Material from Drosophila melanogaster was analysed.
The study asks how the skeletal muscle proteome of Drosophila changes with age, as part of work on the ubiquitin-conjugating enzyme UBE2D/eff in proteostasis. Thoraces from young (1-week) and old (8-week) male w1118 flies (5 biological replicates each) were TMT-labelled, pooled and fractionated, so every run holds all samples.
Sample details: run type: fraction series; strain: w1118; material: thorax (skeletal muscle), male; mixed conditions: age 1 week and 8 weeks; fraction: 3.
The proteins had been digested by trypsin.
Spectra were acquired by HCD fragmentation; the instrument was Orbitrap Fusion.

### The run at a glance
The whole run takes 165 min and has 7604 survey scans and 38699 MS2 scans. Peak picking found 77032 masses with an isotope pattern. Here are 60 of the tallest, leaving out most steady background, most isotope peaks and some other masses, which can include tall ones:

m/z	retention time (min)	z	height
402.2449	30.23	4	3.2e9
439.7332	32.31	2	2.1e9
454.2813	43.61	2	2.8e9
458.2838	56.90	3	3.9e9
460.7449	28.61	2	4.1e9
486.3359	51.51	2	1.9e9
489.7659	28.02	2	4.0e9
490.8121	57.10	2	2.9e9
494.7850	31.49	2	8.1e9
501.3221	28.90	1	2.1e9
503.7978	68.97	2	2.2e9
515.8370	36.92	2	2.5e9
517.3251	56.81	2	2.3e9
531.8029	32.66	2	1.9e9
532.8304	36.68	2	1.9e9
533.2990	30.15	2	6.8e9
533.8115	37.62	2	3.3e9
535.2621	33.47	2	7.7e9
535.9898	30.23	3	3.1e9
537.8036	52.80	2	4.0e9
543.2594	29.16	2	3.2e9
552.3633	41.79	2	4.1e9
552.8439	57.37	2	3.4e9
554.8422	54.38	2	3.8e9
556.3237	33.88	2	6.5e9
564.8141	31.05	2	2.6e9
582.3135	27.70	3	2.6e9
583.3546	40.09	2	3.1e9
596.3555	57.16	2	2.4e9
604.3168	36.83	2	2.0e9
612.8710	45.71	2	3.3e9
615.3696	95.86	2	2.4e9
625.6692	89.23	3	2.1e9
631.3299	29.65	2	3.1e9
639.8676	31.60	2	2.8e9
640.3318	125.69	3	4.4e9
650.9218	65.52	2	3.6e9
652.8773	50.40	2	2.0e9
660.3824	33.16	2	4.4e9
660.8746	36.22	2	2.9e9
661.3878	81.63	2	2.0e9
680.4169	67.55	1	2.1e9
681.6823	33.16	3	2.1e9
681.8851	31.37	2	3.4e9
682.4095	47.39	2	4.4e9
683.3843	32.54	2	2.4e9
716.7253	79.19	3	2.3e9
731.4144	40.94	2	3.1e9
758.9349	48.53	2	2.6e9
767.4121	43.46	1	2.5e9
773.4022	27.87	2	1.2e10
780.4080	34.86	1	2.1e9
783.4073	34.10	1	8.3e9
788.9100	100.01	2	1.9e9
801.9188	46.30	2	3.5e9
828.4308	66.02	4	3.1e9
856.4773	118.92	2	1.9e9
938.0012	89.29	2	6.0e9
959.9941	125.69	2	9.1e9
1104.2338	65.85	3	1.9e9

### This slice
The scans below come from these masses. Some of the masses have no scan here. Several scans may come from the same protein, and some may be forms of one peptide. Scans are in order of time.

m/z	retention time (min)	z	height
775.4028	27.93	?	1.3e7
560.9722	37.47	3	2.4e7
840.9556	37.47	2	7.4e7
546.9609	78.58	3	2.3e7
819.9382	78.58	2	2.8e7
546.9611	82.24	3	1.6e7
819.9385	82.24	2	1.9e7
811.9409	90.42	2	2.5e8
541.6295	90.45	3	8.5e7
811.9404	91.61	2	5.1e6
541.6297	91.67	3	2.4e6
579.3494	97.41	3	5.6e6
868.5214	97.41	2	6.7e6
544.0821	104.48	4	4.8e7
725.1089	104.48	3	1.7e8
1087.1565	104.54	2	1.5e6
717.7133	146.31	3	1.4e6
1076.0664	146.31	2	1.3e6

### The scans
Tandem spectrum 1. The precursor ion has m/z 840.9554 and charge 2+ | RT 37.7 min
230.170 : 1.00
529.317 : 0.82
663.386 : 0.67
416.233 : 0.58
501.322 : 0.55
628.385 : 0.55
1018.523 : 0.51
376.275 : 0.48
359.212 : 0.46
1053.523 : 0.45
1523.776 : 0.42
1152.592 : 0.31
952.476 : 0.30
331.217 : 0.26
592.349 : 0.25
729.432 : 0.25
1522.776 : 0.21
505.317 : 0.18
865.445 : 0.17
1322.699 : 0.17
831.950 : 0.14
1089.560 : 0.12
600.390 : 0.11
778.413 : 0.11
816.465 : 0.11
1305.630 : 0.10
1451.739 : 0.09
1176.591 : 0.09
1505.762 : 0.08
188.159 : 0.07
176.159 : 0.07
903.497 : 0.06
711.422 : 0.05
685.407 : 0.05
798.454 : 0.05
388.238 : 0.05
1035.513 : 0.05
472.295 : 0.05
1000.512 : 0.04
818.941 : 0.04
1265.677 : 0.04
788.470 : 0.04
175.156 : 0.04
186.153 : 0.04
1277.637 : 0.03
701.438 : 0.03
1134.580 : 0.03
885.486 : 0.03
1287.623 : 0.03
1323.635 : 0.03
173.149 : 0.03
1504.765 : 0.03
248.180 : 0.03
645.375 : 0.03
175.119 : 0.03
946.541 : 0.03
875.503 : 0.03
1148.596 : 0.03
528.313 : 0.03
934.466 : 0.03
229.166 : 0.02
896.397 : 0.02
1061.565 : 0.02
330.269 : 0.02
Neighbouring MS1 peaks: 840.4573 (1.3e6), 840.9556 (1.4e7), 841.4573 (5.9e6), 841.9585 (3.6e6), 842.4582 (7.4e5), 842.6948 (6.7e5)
Assignments:
ion	m/z
y1	376.28
y2	505.32
y3	592.35
y4	663.39
y5	778.41
y6	865.45
y7	952.48
y8	1053.52
y9	1152.59
y10	1265.68
y11	1322.70
b1	359.21
b2	416.23
b3	529.32
b4	628.39
b5	729.43
b6	816.47
b7	903.50
b8	1018.52
b9	1089.56
b10	1176.59
b11	1305.63
y4-H2O	645.38
y7-H2O	934.47
y8-H2O	1035.51
y9-H2O	1134.58
b5-H2O	711.42
b6-H2O	798.45
b7-H2O	885.49
b8-H2O	1000.51
b11-H2O	1287.62
a1	331.22
a2	388.24
a3	501.32
a4	600.39
a5	701.44
a6	788.47
a7	875.50
a9	1061.57
a10	1148.60
a11	1277.64
precursor-H2O++	831.95
tag ion	230.17
Candidates, best first:
- [+229.1629]-EGIVTSSDASEK[+229.1629] - 0.99
Source protein: Heat shock protein 75 kDa, mitochondrial (Trap1, A1Z6L9)

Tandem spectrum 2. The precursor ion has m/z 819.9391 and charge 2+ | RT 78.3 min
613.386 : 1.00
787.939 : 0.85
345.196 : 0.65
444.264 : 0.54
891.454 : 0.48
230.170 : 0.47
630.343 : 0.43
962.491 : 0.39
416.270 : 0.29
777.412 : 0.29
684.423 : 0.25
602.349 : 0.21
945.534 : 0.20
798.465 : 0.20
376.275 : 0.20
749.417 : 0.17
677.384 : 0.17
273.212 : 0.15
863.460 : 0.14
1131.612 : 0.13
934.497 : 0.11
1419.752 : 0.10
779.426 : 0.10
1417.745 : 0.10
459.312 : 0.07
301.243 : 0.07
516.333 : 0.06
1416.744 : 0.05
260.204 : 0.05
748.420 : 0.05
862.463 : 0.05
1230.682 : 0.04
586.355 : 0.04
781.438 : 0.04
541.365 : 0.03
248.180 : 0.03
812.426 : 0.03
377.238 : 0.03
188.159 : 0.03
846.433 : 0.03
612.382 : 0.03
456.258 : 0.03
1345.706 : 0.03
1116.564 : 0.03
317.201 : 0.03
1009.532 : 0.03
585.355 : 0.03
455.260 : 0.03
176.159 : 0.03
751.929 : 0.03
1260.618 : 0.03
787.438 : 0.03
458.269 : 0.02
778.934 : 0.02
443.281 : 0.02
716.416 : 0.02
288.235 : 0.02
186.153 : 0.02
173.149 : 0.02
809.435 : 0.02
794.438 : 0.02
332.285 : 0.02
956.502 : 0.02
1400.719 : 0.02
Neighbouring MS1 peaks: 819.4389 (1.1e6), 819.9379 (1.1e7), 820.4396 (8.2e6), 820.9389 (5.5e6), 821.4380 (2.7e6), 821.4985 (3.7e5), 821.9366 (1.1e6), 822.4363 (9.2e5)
Assignments:
ion	m/z
y1	376.28
y4	677.38
y5	748.42
y6	862.46
y7	1009.53
b1	345.20
b2	444.26
b3	630.34
b4	777.41
b5	891.45
b6	962.49
b8	1116.56
y2-CH4SO	459.31
y3-CH4SO	516.33
y4-CH4SO	613.39
y5-CH4SO	684.42
y6-CH4SO	798.47
y7-CH4SO	945.53
y8-CH4SO	1131.61
y9-CH4SO	1230.68
a1	317.20
a2	416.27
a3	602.35
a4	749.42
a5	863.46
a6	934.50
precursor-CH4SO++	787.94
tag ion	230.17
Candidates, best first:
- [+229.1629]-DVWFNAPGM[+15.9949]K[+229.1629] - 0.99
Source protein: NADH dehydrogenase [ubiquinone] 1 alpha subcomplex subunit 10, mitochondrial (ND-42, P91929)

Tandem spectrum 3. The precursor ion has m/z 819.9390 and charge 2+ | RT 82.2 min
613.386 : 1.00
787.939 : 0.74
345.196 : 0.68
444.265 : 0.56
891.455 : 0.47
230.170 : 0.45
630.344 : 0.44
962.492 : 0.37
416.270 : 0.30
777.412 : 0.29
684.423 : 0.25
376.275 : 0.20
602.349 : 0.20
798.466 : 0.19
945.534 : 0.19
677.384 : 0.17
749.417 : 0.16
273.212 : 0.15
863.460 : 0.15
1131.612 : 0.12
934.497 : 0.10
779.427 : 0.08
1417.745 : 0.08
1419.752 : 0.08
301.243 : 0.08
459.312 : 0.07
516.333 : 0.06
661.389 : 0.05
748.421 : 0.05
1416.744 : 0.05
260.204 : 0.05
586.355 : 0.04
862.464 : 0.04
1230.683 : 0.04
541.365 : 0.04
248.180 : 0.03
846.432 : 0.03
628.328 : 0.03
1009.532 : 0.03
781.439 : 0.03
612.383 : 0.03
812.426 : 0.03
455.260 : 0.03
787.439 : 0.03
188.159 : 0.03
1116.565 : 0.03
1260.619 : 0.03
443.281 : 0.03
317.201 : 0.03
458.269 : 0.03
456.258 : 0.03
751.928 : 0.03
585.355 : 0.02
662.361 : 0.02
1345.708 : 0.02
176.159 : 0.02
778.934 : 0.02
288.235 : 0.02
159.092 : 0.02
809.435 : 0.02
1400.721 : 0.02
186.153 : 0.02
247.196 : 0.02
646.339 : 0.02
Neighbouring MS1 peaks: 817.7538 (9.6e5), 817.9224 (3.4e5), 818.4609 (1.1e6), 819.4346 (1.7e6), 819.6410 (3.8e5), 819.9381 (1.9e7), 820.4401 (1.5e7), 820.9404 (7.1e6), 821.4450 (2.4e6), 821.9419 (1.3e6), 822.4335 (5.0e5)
Same precursor as scan 2, but 4 min later. The peaks in common include scan 2's b5, b6, b8, y1, y4, y5, y6 and y7.
Assignments:
ion	m/z
y1	376.28
y4	677.38
y5	748.42
y6	862.46
y7	1009.53
b1	345.20
b2	444.27
b3	630.34
b4	777.41
b5	891.46
b6	962.49
b8	1116.57
y2-CH4SO	459.31
y3-CH4SO	516.33
y4-CH4SO	613.39
y5-CH4SO	684.42
y6-CH4SO	798.47
y7-CH4SO	945.53
y8-CH4SO	1131.61
y9-CH4SO	1230.68
a1	317.20
a2	416.27
a3	602.35
a4	749.42
a5	863.46
a6	934.50
precursor-CH4SO++	787.94
imm. W	159.09
tag ion	230.17
Candidates, best first:
- [+229.1629]-DVWFNAPGM[+15.9949]K[+229.1629] - 0.99
Source protein: NADH dehydrogenase [ubiquinone] 1 alpha subcomplex subunit 10, mitochondrial (ND-42, P91929)

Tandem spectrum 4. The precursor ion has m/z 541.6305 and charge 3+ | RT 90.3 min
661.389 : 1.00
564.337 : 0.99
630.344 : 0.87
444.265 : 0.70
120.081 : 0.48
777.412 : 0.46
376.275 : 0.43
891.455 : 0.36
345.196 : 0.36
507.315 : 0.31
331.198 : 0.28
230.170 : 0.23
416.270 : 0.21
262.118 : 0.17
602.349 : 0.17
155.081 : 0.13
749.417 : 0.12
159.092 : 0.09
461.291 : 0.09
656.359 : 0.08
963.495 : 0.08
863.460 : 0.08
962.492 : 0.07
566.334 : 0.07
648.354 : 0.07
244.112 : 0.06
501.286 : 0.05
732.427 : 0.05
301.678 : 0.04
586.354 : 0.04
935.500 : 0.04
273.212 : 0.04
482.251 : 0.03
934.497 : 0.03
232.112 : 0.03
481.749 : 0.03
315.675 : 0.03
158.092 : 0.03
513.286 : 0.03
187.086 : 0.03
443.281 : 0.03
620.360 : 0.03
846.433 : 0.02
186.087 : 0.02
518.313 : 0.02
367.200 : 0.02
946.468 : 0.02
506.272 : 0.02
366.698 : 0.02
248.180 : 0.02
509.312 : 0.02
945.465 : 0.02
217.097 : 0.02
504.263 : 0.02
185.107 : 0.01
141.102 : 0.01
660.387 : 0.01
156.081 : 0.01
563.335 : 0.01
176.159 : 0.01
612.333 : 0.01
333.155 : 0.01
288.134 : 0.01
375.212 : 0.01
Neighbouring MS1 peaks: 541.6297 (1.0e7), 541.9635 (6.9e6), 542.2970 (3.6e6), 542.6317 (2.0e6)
Against scan 3, this peptide measures about 15.99 Da lighter. The peaks in common include that scan's b1, b2, b3, b4, b5, b6 and y1. Shifted by that mass: that scan's y4 to 661.39, y5 to 732.43.
Assignments:
ion	m/z
y1	376.28
y2	507.32
y3	564.34
y4	661.39
y4++	331.20
y5	732.43
b1	345.20
b2	444.27
b3	630.34
b4	777.41
b5	891.46
b6	962.49
b3-H2O	612.33
b6-NH3	945.47
a2	416.27
a3	602.35
a4	749.42
a5	863.46
a6	934.50
int(PG)	155.08
int(NA-CO)	158.09
int(NA)	186.09
int(FN)	262.12
int(FNA)	333.16
imm. F	120.08
imm. W	159.09
tag ion	230.17
a6 13C	935.50
b6-NH3 13C	946.47
b6 13C	963.50
Candidates, best first:
- [+229.1629]-DVWFNAPGMK[+229.1629] - 0.99
Source protein: NADH dehydrogenase [ubiquinone] 1 alpha subcomplex subunit 10, mitochondrial (ND-42, P91929)

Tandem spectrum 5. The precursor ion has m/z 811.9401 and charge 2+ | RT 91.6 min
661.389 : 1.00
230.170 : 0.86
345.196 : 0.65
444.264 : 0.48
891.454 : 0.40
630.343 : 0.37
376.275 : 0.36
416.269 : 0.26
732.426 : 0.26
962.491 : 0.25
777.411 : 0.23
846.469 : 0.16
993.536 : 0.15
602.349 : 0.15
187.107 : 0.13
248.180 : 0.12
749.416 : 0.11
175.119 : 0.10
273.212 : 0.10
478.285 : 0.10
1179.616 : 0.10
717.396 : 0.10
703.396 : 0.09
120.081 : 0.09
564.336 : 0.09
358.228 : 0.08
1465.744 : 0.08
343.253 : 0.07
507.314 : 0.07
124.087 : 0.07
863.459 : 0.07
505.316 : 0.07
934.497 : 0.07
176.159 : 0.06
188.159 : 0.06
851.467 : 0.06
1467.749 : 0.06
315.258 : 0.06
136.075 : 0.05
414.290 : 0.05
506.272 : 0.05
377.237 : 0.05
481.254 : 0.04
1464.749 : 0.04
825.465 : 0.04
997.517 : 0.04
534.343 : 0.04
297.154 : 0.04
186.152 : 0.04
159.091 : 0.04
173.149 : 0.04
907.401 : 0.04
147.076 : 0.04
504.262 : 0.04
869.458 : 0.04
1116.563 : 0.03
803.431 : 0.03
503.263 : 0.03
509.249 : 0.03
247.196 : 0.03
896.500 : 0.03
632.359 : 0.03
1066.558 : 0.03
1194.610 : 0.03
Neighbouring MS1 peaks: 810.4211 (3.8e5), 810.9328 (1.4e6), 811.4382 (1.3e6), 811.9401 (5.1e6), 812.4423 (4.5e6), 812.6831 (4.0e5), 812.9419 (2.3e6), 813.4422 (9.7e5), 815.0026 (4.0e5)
Same neutral mass as scan 4, at another charge. Shared peaks include scan 4's b4, b5, b6, y1, y2, y3, y4 and y5.
Assignments:
ion	m/z
y1	376.28
y2	507.31
y3	564.34
y4	661.39
y5	732.43
y6	846.47
y7	993.54
y8	1179.62
b1	345.20
b2	444.26
b3	630.34
b4	777.41
b5	891.45
b6	962.49
b8	1116.56
a2	416.27
a3	602.35
a4	749.42
a5	863.46
a6	934.50
precursor-NH3++	803.43
imm. F	120.08
imm. W	159.09
tag ion	230.17
Candidates, best first:
- [+229.1629]-DVWFNAPGMK[+229.1629] - 0.99
Source protein: NADH dehydrogenase [ubiquinone] 1 alpha subcomplex subunit 10, mitochondrial (ND-42, P91929)

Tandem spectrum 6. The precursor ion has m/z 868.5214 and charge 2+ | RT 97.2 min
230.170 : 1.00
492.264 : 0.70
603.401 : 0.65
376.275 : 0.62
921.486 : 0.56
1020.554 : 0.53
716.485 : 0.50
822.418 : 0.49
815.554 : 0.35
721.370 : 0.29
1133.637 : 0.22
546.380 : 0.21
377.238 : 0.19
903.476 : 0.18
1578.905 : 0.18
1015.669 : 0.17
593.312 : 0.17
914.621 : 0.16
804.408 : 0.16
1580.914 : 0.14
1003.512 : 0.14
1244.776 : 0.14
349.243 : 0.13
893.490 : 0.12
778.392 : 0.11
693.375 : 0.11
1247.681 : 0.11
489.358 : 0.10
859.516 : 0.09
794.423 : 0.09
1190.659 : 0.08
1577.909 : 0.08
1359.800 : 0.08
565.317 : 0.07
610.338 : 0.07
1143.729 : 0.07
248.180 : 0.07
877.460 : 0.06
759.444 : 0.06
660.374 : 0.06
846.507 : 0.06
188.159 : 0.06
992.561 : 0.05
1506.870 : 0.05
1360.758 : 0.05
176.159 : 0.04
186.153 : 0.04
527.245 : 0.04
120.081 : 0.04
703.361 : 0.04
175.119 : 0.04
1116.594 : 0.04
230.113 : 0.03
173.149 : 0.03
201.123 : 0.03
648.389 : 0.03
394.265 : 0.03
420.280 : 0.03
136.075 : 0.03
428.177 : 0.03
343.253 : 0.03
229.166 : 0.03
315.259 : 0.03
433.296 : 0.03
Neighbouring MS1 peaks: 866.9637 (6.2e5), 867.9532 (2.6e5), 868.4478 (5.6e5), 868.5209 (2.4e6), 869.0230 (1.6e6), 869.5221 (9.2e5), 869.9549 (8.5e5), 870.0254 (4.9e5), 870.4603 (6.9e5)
Assignments:
ion	m/z
y1	376.28
y2	489.36
y3	546.38
y4	603.40
y5	716.49
y6	815.55
y7	914.62
y8	1015.67
y9	1143.73
y10	1244.78
y11	1359.80
b1	377.24
b2	492.26
b3	593.31
b4	721.37
b5	822.42
b6	921.49
b7	1020.55
b8	1133.64
b9	1190.66
b10	1247.68
b11	1360.76
b4-H2O	703.36
b5-H2O	804.41
b6-H2O	903.48
a1	349.24
a3	565.32
a4	693.38
a5	794.42
a6	893.49
a7	992.56
precursor-H2O++	859.52
int(TV)	201.12
int(TQ)	230.11
imm. F	120.08
tag ion	230.17
Candidates, best first:
- [+229.1629]-FDTQTVVLGGIK[+229.1629] - 0.99
Source protein: glutamine--fructose-6-phosphate transaminase (isomerizing) (Gfat2, Q9VAW3)

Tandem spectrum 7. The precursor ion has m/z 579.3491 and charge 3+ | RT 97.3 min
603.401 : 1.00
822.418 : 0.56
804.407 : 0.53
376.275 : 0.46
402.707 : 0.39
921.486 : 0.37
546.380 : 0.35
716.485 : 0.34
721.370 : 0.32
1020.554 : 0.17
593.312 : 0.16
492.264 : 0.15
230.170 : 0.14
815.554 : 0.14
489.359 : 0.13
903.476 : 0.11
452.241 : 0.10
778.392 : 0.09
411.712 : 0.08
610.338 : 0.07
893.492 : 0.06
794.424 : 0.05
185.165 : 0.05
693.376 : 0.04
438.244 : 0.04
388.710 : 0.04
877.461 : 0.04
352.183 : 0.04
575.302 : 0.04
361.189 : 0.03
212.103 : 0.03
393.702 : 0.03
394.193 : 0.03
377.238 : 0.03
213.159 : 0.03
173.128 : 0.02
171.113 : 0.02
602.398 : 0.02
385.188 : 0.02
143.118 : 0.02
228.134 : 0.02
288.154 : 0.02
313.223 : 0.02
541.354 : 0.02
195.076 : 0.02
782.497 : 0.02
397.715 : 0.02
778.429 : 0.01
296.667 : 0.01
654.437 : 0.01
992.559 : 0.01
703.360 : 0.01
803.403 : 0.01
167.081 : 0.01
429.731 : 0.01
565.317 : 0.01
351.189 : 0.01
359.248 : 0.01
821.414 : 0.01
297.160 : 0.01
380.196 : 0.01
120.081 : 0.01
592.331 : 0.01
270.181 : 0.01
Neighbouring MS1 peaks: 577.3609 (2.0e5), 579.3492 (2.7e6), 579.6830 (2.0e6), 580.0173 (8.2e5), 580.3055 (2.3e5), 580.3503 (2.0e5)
The same neutral mass as scan 6, at another charge and at about the same time. Shared peaks include that scan's b6, b7, y1, y2, y3, y4, y5 and y6.
Assignments:
ion	m/z
y1	376.28
y2	489.36
y3	546.38
y4	603.40
y5	716.49
y6	815.55
b1	377.24
b2	492.26
b3	593.31
b4	721.37
b5	822.42
b6	921.49
b7	1020.55
y1-NH3	359.25
b3-H2O	575.30
b4-H2O	703.36
b5-H2O	804.41
b6-H2O	903.48
a3	565.32
a4	693.38
a5	794.42
a6	893.49
a7	992.56
int(LG-CO)	143.12
int(LG)	171.11
int(VL-CO)	185.17
int(VL)	213.16
int(LGG)	228.13
int(VLG)	270.18
imm. F	120.08
tag ion	230.17
Candidates, best first:
- [+229.1629]-FDTQTVVLGGIK[+229.1629] - 0.99
Source protein: glutamine--fructose-6-phosphate transaminase (isomerizing) (Gfat2, Q9VAW3)

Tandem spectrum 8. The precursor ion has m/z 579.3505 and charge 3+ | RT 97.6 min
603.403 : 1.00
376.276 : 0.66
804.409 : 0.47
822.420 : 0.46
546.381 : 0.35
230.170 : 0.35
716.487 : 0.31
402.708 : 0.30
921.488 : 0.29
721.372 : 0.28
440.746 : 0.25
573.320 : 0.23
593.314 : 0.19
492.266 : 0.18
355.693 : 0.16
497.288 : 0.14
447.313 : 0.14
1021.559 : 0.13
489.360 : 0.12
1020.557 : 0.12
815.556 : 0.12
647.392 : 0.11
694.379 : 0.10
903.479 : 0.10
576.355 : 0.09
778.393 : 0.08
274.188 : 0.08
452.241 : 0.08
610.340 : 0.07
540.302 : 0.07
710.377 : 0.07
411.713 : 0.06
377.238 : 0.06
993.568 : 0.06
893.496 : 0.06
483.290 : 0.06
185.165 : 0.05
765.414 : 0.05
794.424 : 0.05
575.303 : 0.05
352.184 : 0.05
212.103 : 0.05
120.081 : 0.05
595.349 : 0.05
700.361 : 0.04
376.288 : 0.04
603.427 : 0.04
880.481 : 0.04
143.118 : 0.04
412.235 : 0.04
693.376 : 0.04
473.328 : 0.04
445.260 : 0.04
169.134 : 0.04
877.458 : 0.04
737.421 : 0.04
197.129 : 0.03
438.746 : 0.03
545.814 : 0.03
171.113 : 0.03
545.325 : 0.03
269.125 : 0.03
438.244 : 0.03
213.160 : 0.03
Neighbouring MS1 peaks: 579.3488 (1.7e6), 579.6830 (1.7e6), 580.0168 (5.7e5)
Same neutral mass as scan 6, at another charge and at about the same time. The peaks in common include that scan's b6, b7, y1, y2, y3, y4, y5 and y6.
Assignments:
ion	m/z
y1	376.28
y2	489.36
y3	546.38
y4	603.40
y5	716.49
y6	815.56
b1	377.24
b2	492.27
b3	593.31
b4	721.37
b5	822.42
b6	921.49
b7	1020.56
b3-H2O	575.30
b5-H2O	804.41
b6-H2O	903.48
a4	693.38
a5	794.42
a6	893.50
int(LG-CO)	143.12
int(LG)	171.11
int(VL-CO)	185.17
int(VL)	213.16
imm. F	120.08
tag ion	230.17
b7 13C	1021.56
Candidates, best first:
- [+229.1629]-FDTQTVVLGGIK[+229.1629] - 0.99
Source protein: glutamine--fructose-6-phosphate transaminase (isomerizing) (Gfat2, Q9VAW3)

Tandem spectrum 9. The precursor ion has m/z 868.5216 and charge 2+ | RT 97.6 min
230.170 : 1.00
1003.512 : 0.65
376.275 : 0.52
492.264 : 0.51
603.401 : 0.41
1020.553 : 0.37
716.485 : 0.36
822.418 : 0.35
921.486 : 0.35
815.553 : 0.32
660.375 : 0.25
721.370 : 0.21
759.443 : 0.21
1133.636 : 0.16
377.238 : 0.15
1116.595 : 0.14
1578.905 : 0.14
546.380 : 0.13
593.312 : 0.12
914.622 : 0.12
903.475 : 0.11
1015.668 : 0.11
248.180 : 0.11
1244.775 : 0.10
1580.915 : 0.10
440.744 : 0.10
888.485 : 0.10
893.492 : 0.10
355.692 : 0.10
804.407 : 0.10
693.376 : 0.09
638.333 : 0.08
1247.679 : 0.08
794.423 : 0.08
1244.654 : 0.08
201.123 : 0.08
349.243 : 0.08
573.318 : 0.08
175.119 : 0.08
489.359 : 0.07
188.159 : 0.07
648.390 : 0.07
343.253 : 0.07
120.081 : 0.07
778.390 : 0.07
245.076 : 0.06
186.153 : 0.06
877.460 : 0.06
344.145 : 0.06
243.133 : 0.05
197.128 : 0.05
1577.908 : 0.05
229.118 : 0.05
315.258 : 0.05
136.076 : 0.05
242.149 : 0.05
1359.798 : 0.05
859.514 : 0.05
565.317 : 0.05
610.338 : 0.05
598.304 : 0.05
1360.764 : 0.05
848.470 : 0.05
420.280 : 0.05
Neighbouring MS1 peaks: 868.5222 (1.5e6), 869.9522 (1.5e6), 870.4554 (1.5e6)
Same precursor as scan 6 and at about the same time. Shared peaks include that scan's y3, y4, y5, y6, y7, y8, y10 and y11.
Assignments:
ion	m/z
y1	376.28
y2	489.36
y3	546.38
y4	603.40
y5	716.49
y6	815.55
y7	914.62
y8	1015.67
y10	1244.78
y11	1359.80
b1	377.24
b2	492.26
b3	593.31
b4	721.37
b5	822.42
b6	921.49
b7	1020.55
b8	1133.64
b10	1247.68
b11	1360.76
b5-H2O	804.41
b6-H2O	903.48
a1	349.24
a3	565.32
a4	693.38
a5	794.42
a6	893.49
precursor-H2O++	859.51
int(TV)	201.12
imm. F	120.08
tag ion	230.17
Candidates, best first:
- [+229.1629]-FDTQTVVLGGIK[+229.1629] - 0.99
Source protein: glutamine--fructose-6-phosphate transaminase (isomerizing) (Gfat2, Q9VAW3)

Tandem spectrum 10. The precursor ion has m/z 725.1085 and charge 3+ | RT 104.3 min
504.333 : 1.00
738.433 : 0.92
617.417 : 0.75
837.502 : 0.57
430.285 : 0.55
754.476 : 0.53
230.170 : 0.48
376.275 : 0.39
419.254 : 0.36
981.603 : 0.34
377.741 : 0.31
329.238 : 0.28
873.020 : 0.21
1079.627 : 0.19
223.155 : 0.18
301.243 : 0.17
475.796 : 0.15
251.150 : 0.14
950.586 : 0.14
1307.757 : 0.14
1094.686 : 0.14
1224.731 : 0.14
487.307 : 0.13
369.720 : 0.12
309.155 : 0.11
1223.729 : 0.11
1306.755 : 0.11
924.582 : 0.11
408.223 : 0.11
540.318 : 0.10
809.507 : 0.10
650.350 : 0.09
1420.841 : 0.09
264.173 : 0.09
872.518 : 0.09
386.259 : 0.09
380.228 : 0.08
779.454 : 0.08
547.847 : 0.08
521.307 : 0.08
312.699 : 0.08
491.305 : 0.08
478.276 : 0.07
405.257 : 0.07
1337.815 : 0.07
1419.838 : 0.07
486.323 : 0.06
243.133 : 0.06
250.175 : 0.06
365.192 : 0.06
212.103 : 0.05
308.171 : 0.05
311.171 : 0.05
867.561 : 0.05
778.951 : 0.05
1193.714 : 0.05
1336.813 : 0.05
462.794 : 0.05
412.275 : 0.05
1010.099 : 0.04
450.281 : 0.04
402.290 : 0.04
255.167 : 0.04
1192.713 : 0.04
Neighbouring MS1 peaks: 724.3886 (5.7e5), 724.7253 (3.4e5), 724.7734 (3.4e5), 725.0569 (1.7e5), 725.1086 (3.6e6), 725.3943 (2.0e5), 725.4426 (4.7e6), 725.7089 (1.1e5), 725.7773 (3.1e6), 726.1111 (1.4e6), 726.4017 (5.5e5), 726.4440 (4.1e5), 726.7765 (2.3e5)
Assignments:
ion	m/z
y1	376.28
y2	504.33
y3	617.42
y4	754.48
y4++	377.74
y5	867.56
y6	924.58
y6++	462.79
y7	981.60
y7++	491.31
y8	1094.69
y8++	547.85
y9	1223.73
y10	1336.81
y14++	872.52
b1	329.24
b2	430.29
b5	738.43
b6	837.50
b7	950.59
b8	1079.63
b9	1192.71
b11	1306.76
b12	1419.84
b13++	778.95
y2-H2O	486.32
y2-NH3	487.31
b2-H2O	412.28
a1	301.24
a2	402.29
a6	809.51
int(PN)	212.10
int(IH-CO)	223.16
int(IE)	243.13
int(IH)	251.15
int(GIH)	308.17
int(PPN)	309.16
int(PNV)	311.17
int(GGIH)	365.19
int(PPNV)	408.22
int(PPNVI)	521.31
int(PPNVIE)	650.35
tag ion	230.17
b13++ 13C	779.45
b9 13C	1193.71
y9 13C	1224.73
b11 13C	1307.76
y10 13C	1337.82
b12 13C	1420.84
Candidates, best first:
- [+229.1629]-VTPPNVIELGGIHIQK[+229.1629] - 0.99
Source protein: UDP-glucuronosyltransferase (CG17323-RA, D6W4K8)

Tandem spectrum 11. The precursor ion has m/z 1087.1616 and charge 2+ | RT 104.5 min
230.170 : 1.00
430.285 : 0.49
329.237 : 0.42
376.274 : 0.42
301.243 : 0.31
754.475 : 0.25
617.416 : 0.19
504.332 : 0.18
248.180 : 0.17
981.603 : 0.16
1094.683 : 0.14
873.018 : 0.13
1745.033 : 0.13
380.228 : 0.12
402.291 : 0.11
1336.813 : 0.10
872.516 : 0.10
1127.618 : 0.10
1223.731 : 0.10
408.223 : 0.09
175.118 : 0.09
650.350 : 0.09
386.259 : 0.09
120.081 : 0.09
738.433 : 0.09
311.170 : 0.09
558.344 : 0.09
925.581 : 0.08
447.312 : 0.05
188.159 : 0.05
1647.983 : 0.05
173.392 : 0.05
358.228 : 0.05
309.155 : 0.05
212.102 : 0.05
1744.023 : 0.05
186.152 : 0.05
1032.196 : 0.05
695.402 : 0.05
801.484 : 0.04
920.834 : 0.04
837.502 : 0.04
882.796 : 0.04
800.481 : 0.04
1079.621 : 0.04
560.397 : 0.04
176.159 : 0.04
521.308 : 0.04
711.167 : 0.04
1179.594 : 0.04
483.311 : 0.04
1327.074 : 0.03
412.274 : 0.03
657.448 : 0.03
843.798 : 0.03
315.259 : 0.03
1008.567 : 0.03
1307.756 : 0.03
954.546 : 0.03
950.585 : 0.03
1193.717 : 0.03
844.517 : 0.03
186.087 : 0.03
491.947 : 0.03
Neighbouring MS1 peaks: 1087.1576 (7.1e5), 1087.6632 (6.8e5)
Same neutral mass as scan 10, at another charge and at about the same time. The peaks in common include that scan's y2, y3, y4, y7, y8, y9, y10 and y14++.
Assignments:
ion	m/z
y1	376.27
y2	504.33
y3	617.42
y4	754.48
y7	981.60
y8	1094.68
y9	1223.73
y10	1336.81
y14	1744.02
y14++	872.52
b1	329.24
b2	430.29
b5	738.43
b6	837.50
b7	950.59
b8	1079.62
b2-H2O	412.27
a1	301.24
a2	402.29
int(PN)	212.10
int(PPN)	309.16
int(PNV)	311.17
int(PPNV)	408.22
int(PPNVI)	521.31
int(PPNVIE)	650.35
tag ion	230.17
y14++ 13C	873.02
Candidates, best first:
- [+229.1629]-VTPPNVIELGGIHIQK[+229.1629] - 0.99
Source protein: UDP-glucuronosyltransferase (CG17323-RA, D6W4K8)

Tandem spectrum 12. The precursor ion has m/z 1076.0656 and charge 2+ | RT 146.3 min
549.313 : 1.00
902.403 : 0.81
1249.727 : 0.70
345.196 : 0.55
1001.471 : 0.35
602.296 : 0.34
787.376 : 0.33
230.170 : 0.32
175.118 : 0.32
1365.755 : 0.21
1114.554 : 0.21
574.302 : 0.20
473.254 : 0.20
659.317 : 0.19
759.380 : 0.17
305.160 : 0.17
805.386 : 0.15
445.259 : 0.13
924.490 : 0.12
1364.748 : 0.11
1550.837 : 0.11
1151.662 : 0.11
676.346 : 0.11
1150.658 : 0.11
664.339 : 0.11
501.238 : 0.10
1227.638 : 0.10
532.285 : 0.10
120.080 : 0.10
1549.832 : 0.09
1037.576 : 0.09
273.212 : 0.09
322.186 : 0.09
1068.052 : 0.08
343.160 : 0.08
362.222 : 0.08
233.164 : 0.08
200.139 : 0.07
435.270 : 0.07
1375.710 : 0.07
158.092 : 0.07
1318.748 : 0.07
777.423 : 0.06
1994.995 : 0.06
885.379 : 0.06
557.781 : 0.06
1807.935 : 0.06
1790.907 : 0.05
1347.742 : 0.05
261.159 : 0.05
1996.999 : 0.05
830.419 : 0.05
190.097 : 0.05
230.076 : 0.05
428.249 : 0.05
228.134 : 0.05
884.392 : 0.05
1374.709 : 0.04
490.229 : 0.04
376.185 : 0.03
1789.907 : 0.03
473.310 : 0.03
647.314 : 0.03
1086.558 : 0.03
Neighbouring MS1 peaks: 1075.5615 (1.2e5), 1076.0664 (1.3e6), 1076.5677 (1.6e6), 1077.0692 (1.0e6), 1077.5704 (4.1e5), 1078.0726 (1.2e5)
Assignments:
ion	m/z
y1	175.12
y2	322.19
y3	435.27
y4	549.31
y5	664.34
y6	777.42
y7	924.49
y8	1037.58
y9	1150.66
y10	1249.73
y11	1364.75
y13	1549.83
b1	345.20
b2	473.25
b3	602.30
b4	659.32
b5	787.38
b6	902.40
b7	1001.47
b8	1114.55
b9	1227.64
b10	1374.71
y1-NH3	158.09
y2-NH3	305.16
y4-NH3	532.29
y5-NH3	647.31
y15-NH3	1789.91
b6-H2O	884.39
b6-NH3	885.38
a2	445.26
a3	574.30
a5	759.38
a8	1086.56
int(NI-CO)	200.14
int(NI)	228.13
int(DN)	230.08
int(LF-CO)	233.16
int(LF)	261.16
int(QDV)	343.16
int(FID)	376.19
int(VLLF)	473.31
int(FIDN)	490.23
imm. F	120.08
tag ion	230.17
y9 13C	1151.66
b10 13C	1375.71
y13 13C	1550.84
y15-NH3 13C	1790.91
Candidates, best first:
- [+229.1629]-DQEGQDVLLFIDNIFR - 0.99
Source protein: ATP synthase subunit beta, mitochondrial (ATPsynbeta, Q05825)

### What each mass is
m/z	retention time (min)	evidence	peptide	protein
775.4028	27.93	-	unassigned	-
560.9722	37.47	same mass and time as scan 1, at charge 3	[+229.1629]-EGIVTSSDASEK[+229.1629]	Trap1
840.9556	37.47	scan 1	[+229.1629]-EGIVTSSDASEK[+229.1629]	Trap1
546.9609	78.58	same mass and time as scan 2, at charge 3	[+229.1629]-DVWFNAPGM[+15.9949]K[+229.1629]	ND-42
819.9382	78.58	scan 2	[+229.1629]-DVWFNAPGM[+15.9949]K[+229.1629]	ND-42
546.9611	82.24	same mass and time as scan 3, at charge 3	[+229.1629]-DVWFNAPGM[+15.9949]K[+229.1629]	ND-42
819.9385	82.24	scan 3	[+229.1629]-DVWFNAPGM[+15.9949]K[+229.1629]	ND-42
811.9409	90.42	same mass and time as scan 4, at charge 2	[+229.1629]-DVWFNAPGMK[+229.1629]	ND-42
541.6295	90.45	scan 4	[+229.1629]-DVWFNAPGMK[+229.1629]	ND-42
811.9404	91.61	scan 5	[+229.1629]-DVWFNAPGMK[+229.1629]	ND-42
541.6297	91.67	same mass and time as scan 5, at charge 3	[+229.1629]-DVWFNAPGMK[+229.1629]	ND-42
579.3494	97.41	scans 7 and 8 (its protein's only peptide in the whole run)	[+229.1629]-FDTQTVVLGGIK[+229.1629]	Gfat2 (rests on one peptide)
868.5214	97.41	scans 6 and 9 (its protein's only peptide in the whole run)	[+229.1629]-FDTQTVVLGGIK[+229.1629]	Gfat2 (rests on one peptide)
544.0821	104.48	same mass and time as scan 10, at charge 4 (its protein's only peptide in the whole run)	[+229.1629]-VTPPNVIELGGIHIQK[+229.1629]	UDP-glucuronosyltransferase (D6W4K8) (rests on one peptide)
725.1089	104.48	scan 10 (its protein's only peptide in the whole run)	[+229.1629]-VTPPNVIELGGIHIQK[+229.1629]	UDP-glucuronosyltransferase (D6W4K8) (rests on one peptide)
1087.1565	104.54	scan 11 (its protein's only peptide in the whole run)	[+229.1629]-VTPPNVIELGGIHIQK[+229.1629]	UDP-glucuronosyltransferase (D6W4K8) (rests on one peptide)
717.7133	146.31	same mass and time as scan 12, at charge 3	[+229.1629]-DQEGQDVLLFIDNIFR	ATPsynbeta
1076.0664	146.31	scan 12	[+229.1629]-DQEGQDVLLFIDNIFR	ATPsynbeta